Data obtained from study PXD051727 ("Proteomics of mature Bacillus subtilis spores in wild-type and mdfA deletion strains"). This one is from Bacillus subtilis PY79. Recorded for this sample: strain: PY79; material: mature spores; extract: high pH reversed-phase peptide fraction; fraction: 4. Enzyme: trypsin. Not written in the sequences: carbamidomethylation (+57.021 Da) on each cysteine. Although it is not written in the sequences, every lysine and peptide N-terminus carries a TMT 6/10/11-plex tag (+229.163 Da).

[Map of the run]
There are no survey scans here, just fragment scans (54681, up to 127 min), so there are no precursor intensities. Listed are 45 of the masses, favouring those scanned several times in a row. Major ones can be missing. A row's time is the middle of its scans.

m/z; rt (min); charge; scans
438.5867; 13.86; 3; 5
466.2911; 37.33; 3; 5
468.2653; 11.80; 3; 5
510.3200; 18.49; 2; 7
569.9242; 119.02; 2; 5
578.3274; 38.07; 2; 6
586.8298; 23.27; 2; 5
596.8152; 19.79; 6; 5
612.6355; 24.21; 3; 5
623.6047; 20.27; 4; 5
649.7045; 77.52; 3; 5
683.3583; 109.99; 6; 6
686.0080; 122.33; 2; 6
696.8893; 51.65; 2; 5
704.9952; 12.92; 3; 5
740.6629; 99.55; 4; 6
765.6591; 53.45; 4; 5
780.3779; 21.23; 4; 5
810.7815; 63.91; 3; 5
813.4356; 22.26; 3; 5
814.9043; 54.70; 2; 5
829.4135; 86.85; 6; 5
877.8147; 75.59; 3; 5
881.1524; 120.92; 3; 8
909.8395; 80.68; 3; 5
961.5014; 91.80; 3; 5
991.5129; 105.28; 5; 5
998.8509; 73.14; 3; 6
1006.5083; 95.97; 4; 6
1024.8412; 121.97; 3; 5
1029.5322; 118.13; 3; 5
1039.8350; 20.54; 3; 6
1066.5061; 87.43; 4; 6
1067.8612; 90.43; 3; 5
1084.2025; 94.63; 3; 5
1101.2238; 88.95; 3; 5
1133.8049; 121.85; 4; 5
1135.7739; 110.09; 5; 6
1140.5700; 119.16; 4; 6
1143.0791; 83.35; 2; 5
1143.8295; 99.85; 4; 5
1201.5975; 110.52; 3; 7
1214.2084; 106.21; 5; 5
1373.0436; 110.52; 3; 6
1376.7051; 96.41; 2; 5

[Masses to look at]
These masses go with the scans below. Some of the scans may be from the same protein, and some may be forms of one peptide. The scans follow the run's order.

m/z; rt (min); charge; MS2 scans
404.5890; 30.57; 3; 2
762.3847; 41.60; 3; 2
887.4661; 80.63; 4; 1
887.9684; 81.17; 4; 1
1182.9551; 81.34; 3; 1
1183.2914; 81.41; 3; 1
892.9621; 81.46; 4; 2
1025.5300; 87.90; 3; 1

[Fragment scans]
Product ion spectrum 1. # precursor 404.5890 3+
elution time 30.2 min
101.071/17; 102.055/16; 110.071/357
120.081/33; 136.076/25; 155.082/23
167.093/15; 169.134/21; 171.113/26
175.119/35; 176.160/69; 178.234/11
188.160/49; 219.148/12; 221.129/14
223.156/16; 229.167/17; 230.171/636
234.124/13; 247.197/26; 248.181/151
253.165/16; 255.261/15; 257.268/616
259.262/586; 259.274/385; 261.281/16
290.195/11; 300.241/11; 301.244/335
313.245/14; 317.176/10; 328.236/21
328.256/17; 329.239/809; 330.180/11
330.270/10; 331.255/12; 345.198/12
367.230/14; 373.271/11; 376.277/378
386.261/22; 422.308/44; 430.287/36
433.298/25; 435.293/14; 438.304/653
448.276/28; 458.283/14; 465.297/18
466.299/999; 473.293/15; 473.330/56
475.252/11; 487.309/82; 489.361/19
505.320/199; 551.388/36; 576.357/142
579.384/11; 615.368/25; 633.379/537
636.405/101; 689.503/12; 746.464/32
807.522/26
Ions assigned: y1 +K = 376.277 | y2 +E = 505.320 | y2^2 = 253.165 | y3 +A = 576.357 | y4 +G = 633.379 | y5 +I = 746.464 | b1 +V = 329.239 | b2 +H = 466.299 | b3 +I = 579.384 | b3^2 = 290.195 | b4 +G = 636.405 | y2-H2O = 487.309 | y4-H2O = 615.368 | a1 = 301.244 | a2 = 438.304 | a3 = 551.388 | int(IG) = 171.113 | E immonium = 102.055 | H immonium = 110.071 | cleaved tag = 230.171
Top candidate: VHIGAEK (99%)

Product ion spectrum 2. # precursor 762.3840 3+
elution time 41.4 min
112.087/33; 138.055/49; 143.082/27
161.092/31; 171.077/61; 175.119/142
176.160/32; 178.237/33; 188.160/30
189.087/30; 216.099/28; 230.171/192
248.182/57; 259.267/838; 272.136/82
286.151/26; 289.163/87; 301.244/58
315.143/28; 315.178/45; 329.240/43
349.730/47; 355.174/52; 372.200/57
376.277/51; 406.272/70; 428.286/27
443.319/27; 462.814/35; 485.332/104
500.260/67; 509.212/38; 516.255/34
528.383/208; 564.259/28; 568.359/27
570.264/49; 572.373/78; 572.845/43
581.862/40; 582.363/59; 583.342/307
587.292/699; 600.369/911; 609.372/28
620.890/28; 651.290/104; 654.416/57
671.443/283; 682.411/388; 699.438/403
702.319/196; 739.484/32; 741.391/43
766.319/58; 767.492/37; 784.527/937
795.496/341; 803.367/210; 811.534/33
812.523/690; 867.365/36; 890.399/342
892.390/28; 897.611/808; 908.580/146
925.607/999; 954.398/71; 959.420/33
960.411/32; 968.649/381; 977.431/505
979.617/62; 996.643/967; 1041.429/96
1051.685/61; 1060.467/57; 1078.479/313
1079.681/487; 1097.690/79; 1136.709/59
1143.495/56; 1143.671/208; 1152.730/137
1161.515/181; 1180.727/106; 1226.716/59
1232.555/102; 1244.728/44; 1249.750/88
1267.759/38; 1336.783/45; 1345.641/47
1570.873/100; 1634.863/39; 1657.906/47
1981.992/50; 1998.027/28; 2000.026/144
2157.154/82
Ions assigned: y1 +R = 175.119 | y2 +N = 289.163 | y4 +QM[Oxidation] = 564.259 | y5 +S = 651.290 | y6 +D = 766.319 | y7 +T = 867.365 | y8 +S = 954.398 | y9 +S = 1041.429 | b1 +V = 329.240 | b3 +RD = 600.369 | b4 +V = 699.438 | b5 +I = 812.523 | b6 +L = 925.607 | b7 +A = 996.643 | b8 +M[Oxidation] = 1143.671 | b9 +T = 1244.728 | b13 = 1634.863 | y2-NH3 = 272.136 | y3-CH4SO = 372.200 | y4-CH4SO = 500.260 | y5-CH4SO = 587.292 | y6-CH4SO = 702.319 | y7-CH4SO = 803.367 | y8-CH4SO = 890.399 | y9-CH4SO = 977.431 | y10-CH4SO = 1078.479 | b3-H2O = 582.363 | b3-NH3 = 583.342 | b4-NH3 = 682.411 | b5-NH3 = 795.496 | b6-NH3 = 908.580 | b7-NH3 = 979.617 | b8-CH4SO = 1079.681 | b9-CH4SO = 1180.727 | b9-H2O = 1226.716 | b10-CH4SO = 1267.759 | b13-CH4SO = 1570.873 | b14-CH4SO = 1657.906 | a1 = 301.244 | a3 = 572.373 | a4 = 671.443 | a5 = 784.527 | a6 = 897.611 | a7 = 968.649 | int(TS-CO) = 161.092 | int(TS-H2O) = 171.077 | int(TS) = 189.087 | int(SQ) = 216.099 | R-NH3 immonium = 112.087 | cleaved tag = 230.171
Top candidate: VRDVILAM[Oxidation]TSSTDSQM[Oxidation]NR (99%)

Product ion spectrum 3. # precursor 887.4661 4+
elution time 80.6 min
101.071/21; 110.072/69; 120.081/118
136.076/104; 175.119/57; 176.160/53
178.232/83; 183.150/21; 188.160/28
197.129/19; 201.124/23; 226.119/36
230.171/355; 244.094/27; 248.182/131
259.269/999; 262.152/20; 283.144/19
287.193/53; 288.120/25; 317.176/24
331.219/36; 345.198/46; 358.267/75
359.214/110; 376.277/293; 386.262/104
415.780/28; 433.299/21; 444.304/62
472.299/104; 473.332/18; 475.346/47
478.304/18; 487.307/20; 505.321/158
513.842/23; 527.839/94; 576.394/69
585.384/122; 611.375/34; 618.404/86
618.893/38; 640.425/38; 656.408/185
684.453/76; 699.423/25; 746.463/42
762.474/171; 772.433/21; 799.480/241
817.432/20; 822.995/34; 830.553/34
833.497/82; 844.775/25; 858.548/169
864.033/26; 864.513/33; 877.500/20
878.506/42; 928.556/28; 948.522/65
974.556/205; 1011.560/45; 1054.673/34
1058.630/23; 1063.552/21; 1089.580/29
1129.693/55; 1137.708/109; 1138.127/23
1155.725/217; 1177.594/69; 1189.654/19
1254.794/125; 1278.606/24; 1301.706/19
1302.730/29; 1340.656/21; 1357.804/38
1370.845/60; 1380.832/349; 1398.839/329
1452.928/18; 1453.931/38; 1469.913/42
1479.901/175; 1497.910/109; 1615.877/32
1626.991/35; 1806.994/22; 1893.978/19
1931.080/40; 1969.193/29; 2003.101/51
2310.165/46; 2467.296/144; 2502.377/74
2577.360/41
Ions assigned: y1 +K = 376.277 | y2 +E = 505.321 | y3 +I = 618.404 | y4 +Q = 746.463 | y5 +S = 833.497 | y6 +D = 948.522 | y7 +D = 1063.552 | y8 +N = 1177.594 | y9 +Y = 1340.656 | b1 +D = 345.198 | b4 +KGV = 858.548 | b5^2 +P = 478.304 | b6 +V = 1054.673 | b6^2 = 527.839 | b7 +T = 1155.725 | b8 +V = 1254.794 | b9^2 +G = 656.408 | b10 +S = 1398.839 | b11 +V = 1497.910 | b12^2 +F = 822.995 | y1-H2O = 358.267 | y2-H2O = 487.307 | b2-H2O = 684.453 | b7-H2O = 1137.708 | b8-H2O^2 = 618.893 | b10-H2O = 1380.832 | b11-H2O = 1479.901 | b13-H2O^2 = 864.513 | b19-NH3 = 2467.296 | a4 = 830.553 | a10 = 1370.845 | a11 = 1469.913 | int(VP) = 197.129 | int(VT) = 201.124 | int(DQ) = 244.094 | int(TAD) = 288.120 | Q immonium = 101.071 | F immonium = 120.081 | Y immonium = 136.076 | cleaved tag = 230.171
Top candidate: DKGVPVTVGSVFTADQFYNDDSQIEK (99%)
Probably co-isolated: EILVDPDWTVK (2+, m/z 887.01): b2 = 472.299 | y2 = 475.346 | y3 = 576.394 | b3 = 585.384 | y4 = 762.474 | b5 = 799.480 | y5 = 877.500 | y6 = 974.556 | b7 = 1011.560 | y7 = 1089.580

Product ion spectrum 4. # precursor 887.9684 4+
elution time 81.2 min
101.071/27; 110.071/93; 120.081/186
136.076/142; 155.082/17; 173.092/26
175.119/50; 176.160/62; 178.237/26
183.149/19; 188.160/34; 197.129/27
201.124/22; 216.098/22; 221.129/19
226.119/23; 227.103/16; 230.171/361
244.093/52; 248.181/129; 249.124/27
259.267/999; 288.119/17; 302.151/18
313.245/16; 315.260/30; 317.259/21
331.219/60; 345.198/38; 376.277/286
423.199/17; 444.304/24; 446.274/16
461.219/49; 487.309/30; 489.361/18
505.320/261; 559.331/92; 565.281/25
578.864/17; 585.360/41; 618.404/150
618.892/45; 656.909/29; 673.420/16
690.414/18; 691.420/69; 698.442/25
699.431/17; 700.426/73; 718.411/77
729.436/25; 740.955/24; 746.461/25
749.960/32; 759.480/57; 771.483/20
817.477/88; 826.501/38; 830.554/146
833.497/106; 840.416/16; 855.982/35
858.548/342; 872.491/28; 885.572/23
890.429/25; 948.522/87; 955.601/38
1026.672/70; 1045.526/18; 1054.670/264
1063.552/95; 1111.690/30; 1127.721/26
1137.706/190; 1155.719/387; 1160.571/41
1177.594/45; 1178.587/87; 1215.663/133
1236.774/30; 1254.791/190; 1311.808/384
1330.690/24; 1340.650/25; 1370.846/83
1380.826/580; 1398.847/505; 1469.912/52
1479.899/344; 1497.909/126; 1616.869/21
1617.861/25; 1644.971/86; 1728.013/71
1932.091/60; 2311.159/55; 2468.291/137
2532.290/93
Ions assigned: y1 +K = 376.277 | y2 +E = 505.320 | y3 +I = 618.404 | y4 +Q = 746.461 | y5 +S = 833.497 | y6 +D = 948.522 | y7 +D = 1063.552 | y8 +N = 1177.594 | y9 +Y = 1340.650 | b1 +D = 345.198 | b3 +KG = 759.480 | b4 +V = 858.548 | b5 +P = 955.601 | b6 +V = 1054.670 | b7 +T = 1155.719 | b8 +V = 1254.791 | b9 +G = 1311.808 | b10 +S = 1398.847 | b11 +V = 1497.909 | b12 +F = 1644.971 | b15 +TAD = 1932.091 | y2-H2O = 487.309 | y4-NH3 = 729.436 | y8-NH3 = 1160.571 | b7-H2O = 1137.706 | b8-H2O = 1236.774 | b8-H2O^2 = 618.892 | b10-H2O = 1380.826 | b11-H2O = 1479.899 | b13-H2O = 1728.013 | a4 = 830.554 | a6 = 1026.672 | a7 = 1127.721 | a10 = 1370.846 | a11 = 1469.912 | int(TA-H2O) = 155.082 | int(TA) = 173.092 | int(VP) = 197.129 | int(VT) = 201.124 | int(SQ) = 216.098 | int(FT-CO) = 221.129 | int(DQ) = 244.093 | int(FT) = 249.124 | int(TAD) = 288.119 | Q immonium = 101.071 | F immonium = 120.081 | Y immonium = 136.076 | cleaved tag = 230.171
Top candidate: DKGVPVTVGSVFTADQFYNDDSQIEK via the M+2 peak (80%); else DKGVPVTVGSVFTADQ[Deamidated]FYNDDSQIEK via the M+1 peak (15%)
The extra dalton could be deamidation or an isotope peak.

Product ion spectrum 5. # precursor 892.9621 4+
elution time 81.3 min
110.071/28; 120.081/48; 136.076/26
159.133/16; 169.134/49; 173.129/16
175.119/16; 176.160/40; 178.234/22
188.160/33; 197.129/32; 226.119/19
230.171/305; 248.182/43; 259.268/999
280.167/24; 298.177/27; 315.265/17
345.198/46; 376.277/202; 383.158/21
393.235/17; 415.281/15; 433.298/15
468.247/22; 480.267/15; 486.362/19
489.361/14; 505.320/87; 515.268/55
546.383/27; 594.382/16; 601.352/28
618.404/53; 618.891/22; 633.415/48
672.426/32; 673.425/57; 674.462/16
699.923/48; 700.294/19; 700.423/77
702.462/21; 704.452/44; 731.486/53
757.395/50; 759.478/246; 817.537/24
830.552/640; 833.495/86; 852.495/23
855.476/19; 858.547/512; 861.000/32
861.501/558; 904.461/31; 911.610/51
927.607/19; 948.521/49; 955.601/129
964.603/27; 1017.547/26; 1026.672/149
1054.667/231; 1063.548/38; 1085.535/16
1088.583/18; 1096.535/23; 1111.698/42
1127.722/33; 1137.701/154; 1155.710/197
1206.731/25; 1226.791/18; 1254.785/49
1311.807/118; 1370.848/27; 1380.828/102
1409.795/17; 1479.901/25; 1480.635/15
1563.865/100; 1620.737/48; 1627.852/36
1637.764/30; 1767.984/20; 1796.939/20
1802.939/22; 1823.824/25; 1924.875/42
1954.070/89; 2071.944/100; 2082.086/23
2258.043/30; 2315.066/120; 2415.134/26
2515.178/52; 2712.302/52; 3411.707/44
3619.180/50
Against scan 3, this peptide measures about 21.98 Da heavier. Recurring here: scan 3's b6, b7, b8, y1, y2, y3, y5 and y6. Moved by the same mass: that scan's y7 to 1085.535.
Ions assigned: y1 +K = 376.277 | y2 +E = 505.320 | y3 +I = 618.404 | y5 +SQ = 833.495 | y6 +D = 948.521 | y7 +D[Cation:Na] = 1085.535 | y11 = 1637.764 | y13 +AD = 1823.824 | y14 +T = 1924.875 | y15 +F = 2071.944 | y17 +SV = 2258.043 | y18 +G = 2315.066 | y20 +TV = 2515.178 | b1 +D = 345.198 | b2 +K = 702.462 | b3 +G = 759.478 | b4 +V = 858.547 | b5 +P = 955.601 | b6 +V = 1054.667 | b7 +T = 1155.710 | b8 +V = 1254.785 | b9 +G = 1311.807 | b10^2 +S = 699.923 | y11-NH3 = 1620.737 | b7-H2O = 1137.701 | b8-H2O^2 = 618.891 | b10-H2O = 1380.828 | b11-H2O = 1479.901 | a2 = 674.462 | a3 = 731.486 | a4 = 830.552 | a5 = 927.607 | a6 = 1026.672 | a7 = 1127.722 | a8 = 1226.791 | int(PVT-H2O) = 280.167 | int(PVT) = 298.177 | F immonium = 120.081 | Y immonium = 136.076 | cleaved tag = 230.171 | b10^2 13C = 700.423
Top candidate: DKGVPVTVGSVFTADQFYNDDSQIEK and a sodium ion in place of a proton (+21.982 Da), position not fixed by the fragments (90%)

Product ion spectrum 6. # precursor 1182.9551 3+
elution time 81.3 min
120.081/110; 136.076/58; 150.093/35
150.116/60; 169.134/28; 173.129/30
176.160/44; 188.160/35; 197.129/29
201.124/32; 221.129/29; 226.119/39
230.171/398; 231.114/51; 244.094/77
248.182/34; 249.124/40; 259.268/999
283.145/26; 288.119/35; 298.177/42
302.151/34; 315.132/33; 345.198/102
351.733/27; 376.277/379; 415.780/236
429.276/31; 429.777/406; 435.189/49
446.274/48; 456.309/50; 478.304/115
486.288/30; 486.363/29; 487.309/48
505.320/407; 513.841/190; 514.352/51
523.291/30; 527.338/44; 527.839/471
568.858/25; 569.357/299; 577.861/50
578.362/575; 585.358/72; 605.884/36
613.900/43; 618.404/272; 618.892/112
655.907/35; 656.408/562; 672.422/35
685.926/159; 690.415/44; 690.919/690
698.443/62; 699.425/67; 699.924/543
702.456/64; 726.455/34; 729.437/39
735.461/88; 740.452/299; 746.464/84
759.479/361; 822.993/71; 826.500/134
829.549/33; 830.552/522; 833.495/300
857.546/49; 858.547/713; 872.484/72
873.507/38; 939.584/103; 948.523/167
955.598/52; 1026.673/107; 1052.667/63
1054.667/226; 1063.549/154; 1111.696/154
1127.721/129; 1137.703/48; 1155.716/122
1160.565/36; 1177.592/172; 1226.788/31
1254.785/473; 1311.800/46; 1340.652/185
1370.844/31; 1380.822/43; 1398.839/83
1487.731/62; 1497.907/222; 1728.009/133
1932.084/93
Same neutral mass as scan 3, in a different charge state. The peaks in common include that scan's y2, y3, y4, y5, y6, y7, y8 and y9.
Ions assigned: y1 +K = 376.277 | y2 +E = 505.320 | y3 +I = 618.404 | y4 +Q = 746.464 | y5 +S = 833.495 | y6 +D = 948.523 | y7 +D = 1063.549 | y8 +N = 1177.592 | y9 +Y = 1340.652 | y10 +F = 1487.731 | b1 +D = 345.198 | b2 +K = 702.456 | b2^2 = 351.733 | b3 +G = 759.479 | b4 +V = 858.547 | b4^2 = 429.777 | b5 +P = 955.598 | b5^2 = 478.304 | b6 +V = 1054.667 | b6^2 = 527.839 | b7 +T = 1155.716 | b7^2 = 578.362 | b8 +V = 1254.785 | b9 +G = 1311.800 | b9^2 = 656.408 | b10 +S = 1398.839 | b10^2 = 699.924 | b11 +V = 1497.907 | b12^2 +F = 822.993 | b15 +TAD = 1932.084 | y2-H2O = 487.309 | y4-NH3 = 729.437 | y8-NH3 = 1160.565 | b7-H2O = 1137.703 | b7-H2O^2 = 569.357 | b8-H2O^2 = 618.892 | b10-H2O = 1380.822 | b10-H2O^2 = 690.919 | b11-H2O^2 = 740.452 | b13-H2O = 1728.009 | a4 = 830.552 | a6 = 1026.673 | a7 = 1127.721 | a8 = 1226.788 | a10 = 1370.844 | int(VP-CO) = 169.134 | int(VT-CO) = 173.129 | int(VP) = 197.129 | int(VT) = 201.124 | int(FT-CO) = 221.129 | int(FT-H2O) = 231.114 | int(DQ) = 244.094 | int(FT) = 249.124 | int(TAD) = 288.119 | int(PVT) = 298.177 | int(ADQ) = 315.132 | int(FTAD) = 435.189 | F immonium = 120.081 | Y immonium = 136.076 | cleaved tag = 230.171
Top candidate: DKGVPVTVGSVFTADQFYNDDSQIEK (99%)

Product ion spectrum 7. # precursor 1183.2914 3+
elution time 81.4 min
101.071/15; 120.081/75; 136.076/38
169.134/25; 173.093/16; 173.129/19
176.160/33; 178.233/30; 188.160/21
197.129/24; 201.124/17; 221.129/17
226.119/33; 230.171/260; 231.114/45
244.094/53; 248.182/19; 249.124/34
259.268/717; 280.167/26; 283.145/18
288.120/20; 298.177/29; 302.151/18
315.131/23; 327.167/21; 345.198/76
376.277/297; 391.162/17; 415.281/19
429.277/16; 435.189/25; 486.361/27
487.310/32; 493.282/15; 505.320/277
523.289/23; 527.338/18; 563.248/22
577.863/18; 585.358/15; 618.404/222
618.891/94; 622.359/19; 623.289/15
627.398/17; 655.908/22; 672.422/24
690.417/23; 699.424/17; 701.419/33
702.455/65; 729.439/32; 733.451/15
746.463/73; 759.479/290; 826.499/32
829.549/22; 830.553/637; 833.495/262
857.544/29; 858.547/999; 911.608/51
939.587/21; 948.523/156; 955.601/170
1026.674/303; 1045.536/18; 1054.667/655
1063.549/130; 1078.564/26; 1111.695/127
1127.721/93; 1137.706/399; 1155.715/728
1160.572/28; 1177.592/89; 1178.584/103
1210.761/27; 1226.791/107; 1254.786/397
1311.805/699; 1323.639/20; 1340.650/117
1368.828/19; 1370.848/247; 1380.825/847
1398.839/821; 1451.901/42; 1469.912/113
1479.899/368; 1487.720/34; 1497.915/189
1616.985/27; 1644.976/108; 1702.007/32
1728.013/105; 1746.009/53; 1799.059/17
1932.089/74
Ions assigned: y1 +K = 376.277 | y2 +E = 505.320 | y3 +I = 618.404 | y4 +Q = 746.463 | y5 +S = 833.495 | y6 +D = 948.523 | y7 +D = 1063.549 | y8 +N = 1177.592 | y9 +Y = 1340.650 | y10 +F = 1487.720 | b1 +D = 345.198 | b2 +K = 702.455 | b3 +G = 759.479 | b4 +V = 858.547 | b5 +P = 955.601 | b6 +V = 1054.667 | b7 +T = 1155.715 | b8 +V = 1254.786 | b9 +G = 1311.805 | b10 +S = 1398.839 | b11 +V = 1497.915 | b12 +F = 1644.976 | b13 +T = 1746.009 | b15 +AD = 1932.089 | y2-H2O = 487.310 | y4-NH3 = 729.439 | y7-H2O = 1045.536 | y8-NH3 = 1160.572 | y9-NH3 = 1323.639 | b7-H2O = 1137.706 | b8-H2O^2 = 618.891 | b10-H2O = 1380.825 | b11-H2O = 1479.899 | b13-H2O = 1728.013 | b14-H2O = 1799.059 | a4 = 830.553 | a6 = 1026.674 | a7 = 1127.721 | a8 = 1226.791 | a10 = 1370.848 | a11 = 1469.912 | a12 = 1616.985 | int(VP-CO) = 169.134 | int(TA) = 173.093 | int(VT-CO) = 173.129 | int(VP) = 197.129 | int(VT) = 201.124 | int(FT-CO) = 221.129 | int(FT-H2O) = 231.114 | int(DQ) = 244.094 | int(FT) = 249.124 | int(PVT-H2O) = 280.167 | int(TAD) = 288.120 | int(PVT) = 298.177 | int(ADQ) = 315.131 | int(DQF) = 391.162 | int(FTAD) = 435.189 | Q immonium = 101.071 | F immonium = 120.081 | Y immonium = 136.076 | cleaved tag = 230.171
Top candidate: DKGVPVTVGSVFTADQFYNDDSQIEK via the M+1 peak (98%)

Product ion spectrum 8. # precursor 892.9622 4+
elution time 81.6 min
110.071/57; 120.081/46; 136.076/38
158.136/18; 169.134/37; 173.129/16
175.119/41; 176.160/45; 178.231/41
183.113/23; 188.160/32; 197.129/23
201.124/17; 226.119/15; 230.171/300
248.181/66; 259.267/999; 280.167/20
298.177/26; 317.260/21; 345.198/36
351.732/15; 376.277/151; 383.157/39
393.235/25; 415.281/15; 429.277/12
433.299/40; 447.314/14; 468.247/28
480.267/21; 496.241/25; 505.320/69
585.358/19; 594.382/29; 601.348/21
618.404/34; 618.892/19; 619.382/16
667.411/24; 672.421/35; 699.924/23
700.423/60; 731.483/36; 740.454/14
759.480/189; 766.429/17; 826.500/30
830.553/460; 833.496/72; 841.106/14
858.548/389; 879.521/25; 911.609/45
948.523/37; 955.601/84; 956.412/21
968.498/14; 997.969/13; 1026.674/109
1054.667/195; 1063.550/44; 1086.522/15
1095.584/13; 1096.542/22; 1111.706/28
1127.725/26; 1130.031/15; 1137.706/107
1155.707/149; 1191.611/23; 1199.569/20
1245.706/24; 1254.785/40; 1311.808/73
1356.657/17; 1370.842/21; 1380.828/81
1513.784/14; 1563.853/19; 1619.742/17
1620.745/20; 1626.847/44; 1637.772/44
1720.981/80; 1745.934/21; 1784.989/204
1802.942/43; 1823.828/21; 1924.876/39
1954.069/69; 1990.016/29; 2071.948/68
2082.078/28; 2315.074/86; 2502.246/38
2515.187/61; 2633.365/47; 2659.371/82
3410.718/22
The same precursor as scan 5 and at about the same time. The peaks in common include scan 5's y5, y6, y11, y13, y14, y15, y18 and y20.
Ions assigned: y1 +K = 376.277 | y2 +E = 505.320 | y3 +I = 618.404 | y5 +SQ = 833.496 | y6 +D = 948.523 | y8 +ND[Cation:Na] = 1199.569 | y11 +QFY = 1637.772 | y13 +AD = 1823.828 | y14 +T = 1924.876 | y15 +F = 2071.948 | y18 +GSV = 2315.074 | y20 +TV = 2515.187 | b1 +D = 345.198 | b2^2 +K = 351.732 | b3 +G = 759.480 | b4 +V = 858.548 | b5 +P = 955.601 | b6 +V = 1054.667 | b7 +T = 1155.707 | b8 +V = 1254.785 | b9 +G = 1311.808 | b10^2 +S = 699.924 | y11-H2O = 1619.742 | y11-NH3 = 1620.745 | b7-H2O = 1137.706 | b8-H2O^2 = 618.892 | b8-NH3^2 = 619.382 | b10-H2O = 1380.828 | b11-H2O^2 = 740.454 | a3 = 731.483 | a4 = 830.553 | a6 = 1026.674 | a7 = 1127.725 | int(PVT-H2O) = 280.167 | int(PVT) = 298.177 | F immonium = 120.081 | Y immonium = 136.076 | cleaved tag = 230.171
Top candidate: DKGVPVTVGSVFTADQFYNDDSQIEK with a sodium ion in place of a proton (+21.982 Da); the site is not settled (90%)

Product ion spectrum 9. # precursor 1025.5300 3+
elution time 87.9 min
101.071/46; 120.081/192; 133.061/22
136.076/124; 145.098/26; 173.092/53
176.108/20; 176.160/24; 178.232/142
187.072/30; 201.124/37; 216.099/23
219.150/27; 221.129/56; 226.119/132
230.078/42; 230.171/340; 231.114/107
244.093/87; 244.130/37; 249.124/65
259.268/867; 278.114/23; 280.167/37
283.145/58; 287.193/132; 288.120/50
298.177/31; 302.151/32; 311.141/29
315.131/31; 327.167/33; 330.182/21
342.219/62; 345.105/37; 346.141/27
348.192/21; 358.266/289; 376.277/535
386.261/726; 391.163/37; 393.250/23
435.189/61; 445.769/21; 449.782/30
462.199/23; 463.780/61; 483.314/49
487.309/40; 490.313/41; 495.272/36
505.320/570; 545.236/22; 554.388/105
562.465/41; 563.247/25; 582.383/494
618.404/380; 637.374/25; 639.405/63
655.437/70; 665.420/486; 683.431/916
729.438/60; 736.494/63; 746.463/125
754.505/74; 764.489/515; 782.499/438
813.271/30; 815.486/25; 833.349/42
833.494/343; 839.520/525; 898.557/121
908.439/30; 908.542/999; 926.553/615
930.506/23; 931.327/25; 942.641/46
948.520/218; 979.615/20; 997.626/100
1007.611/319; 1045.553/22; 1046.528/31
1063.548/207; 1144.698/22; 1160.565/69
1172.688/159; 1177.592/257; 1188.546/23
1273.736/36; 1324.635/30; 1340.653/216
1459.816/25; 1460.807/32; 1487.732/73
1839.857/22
Compared with scan 3, the neutral mass is about 472.27 Da lighter. Shared peaks include that scan's y2, y3, y4, y5, y6, y7, y8 and y9. Moved by the same mass: scan 3's b10 to 926.553 (b8 here).
Ions assigned: y1 +K = 376.277 | y2 +E = 505.320 | y3 +I = 618.404 | y4 +Q = 746.463 | y5 +S = 833.494 | y6 +D = 948.520 | y7 +D = 1063.548 | y8 +N = 1177.592 | y9 +Y = 1340.653 | y10 +F = 1487.732 | b1 +G = 287.193 | b2 +V = 386.261 | b3 +P = 483.314 | b4 +V = 582.383 | b5 +T = 683.431 | b6 +V = 782.499 | b7 +G = 839.520 | b8 +S = 926.553 | b10 +VF = 1172.688 | b11 +T = 1273.736 | b13 +AD = 1459.816 | y2-H2O = 487.309 | y4-NH3 = 729.438 | y5-H2O = 815.486 | y6-H2O = 930.506 | y7-NH3 = 1046.528 | y8-NH3 = 1160.565 | b5-H2O = 665.420 | b6-H2O = 764.489 | b8-H2O = 908.542 | b9-H2O = 1007.611 | a2 = 358.266 | a4 = 554.388 | a5 = 655.437 | a6 = 754.505 | a8 = 898.557 | a10 = 1144.698 | int(TA-CO) = 145.098 | int(TA) = 173.092 | int(AD) = 187.072 | int(VT) = 201.124 | int(SQ) = 216.099 | int(FT-CO) = 221.129 | int(VGS-H2O) = 226.119 | int(ND) = 230.078 | int(FT-H2O) = 231.114 | int(DQ) = 244.093 | int(VGS) = 244.130 | int(FT) = 249.124 | int(YN) = 278.114 | int(PVT-H2O) = 280.167 | int(FY-CO) = 283.145 | int(TAD) = 288.120 | int(PVT) = 298.177 | int(FY) = 311.141 | int(ADQ) = 315.131 | int(VFT-H2O) = 330.182 | int(NDD) = 345.105 | int(VFT) = 348.192 | int(DQF) = 391.163 | int(FTAD) = 435.189 | int(ADQF) = 462.199 | Q immonium = 101.071 | F immonium = 120.081 | Y immonium = 136.076 | cleaved tag = 230.171 | b13 13C = 1460.807
Top candidate: GVPVTVGSVFTADQFYNDDSQIEK (99%)

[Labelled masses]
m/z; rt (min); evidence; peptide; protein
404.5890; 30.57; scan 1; VHIGAEK; deoD
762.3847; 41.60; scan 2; VRDVILAM[Oxidation]TSSTDSQM[Oxidation]NR; deoD
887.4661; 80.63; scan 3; DKGVPVTVGSVFTADQFYNDDSQIEK; deoD
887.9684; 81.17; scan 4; DKGVPVTVGSVFTADQFYNDDSQIEK via the M+2 peak (uncertain); deoD
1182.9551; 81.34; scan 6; DKGVPVTVGSVFTADQFYNDDSQIEK; deoD
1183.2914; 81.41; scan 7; DKGVPVTVGSVFTADQFYNDDSQIEK via the M+1 peak; deoD
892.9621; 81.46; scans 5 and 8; DKGVPVTVGSVFTADQFYNDDSQIEK, carrying a sodium ion in place of a proton (+21.982 Da) at an undetermined site; deoD
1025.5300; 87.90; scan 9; GVPVTVGSVFTADQFYNDDSQIEK; deoD

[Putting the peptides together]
- Scans 1, 2, 3, 4, 5, 6, 7, 8 and 9: 4 peptides of Purine nucleoside phosphorylase DeoD-type (deoD, O34925). These scans cover residues 3-9, 100-117 and 143-168 of its 233 residues.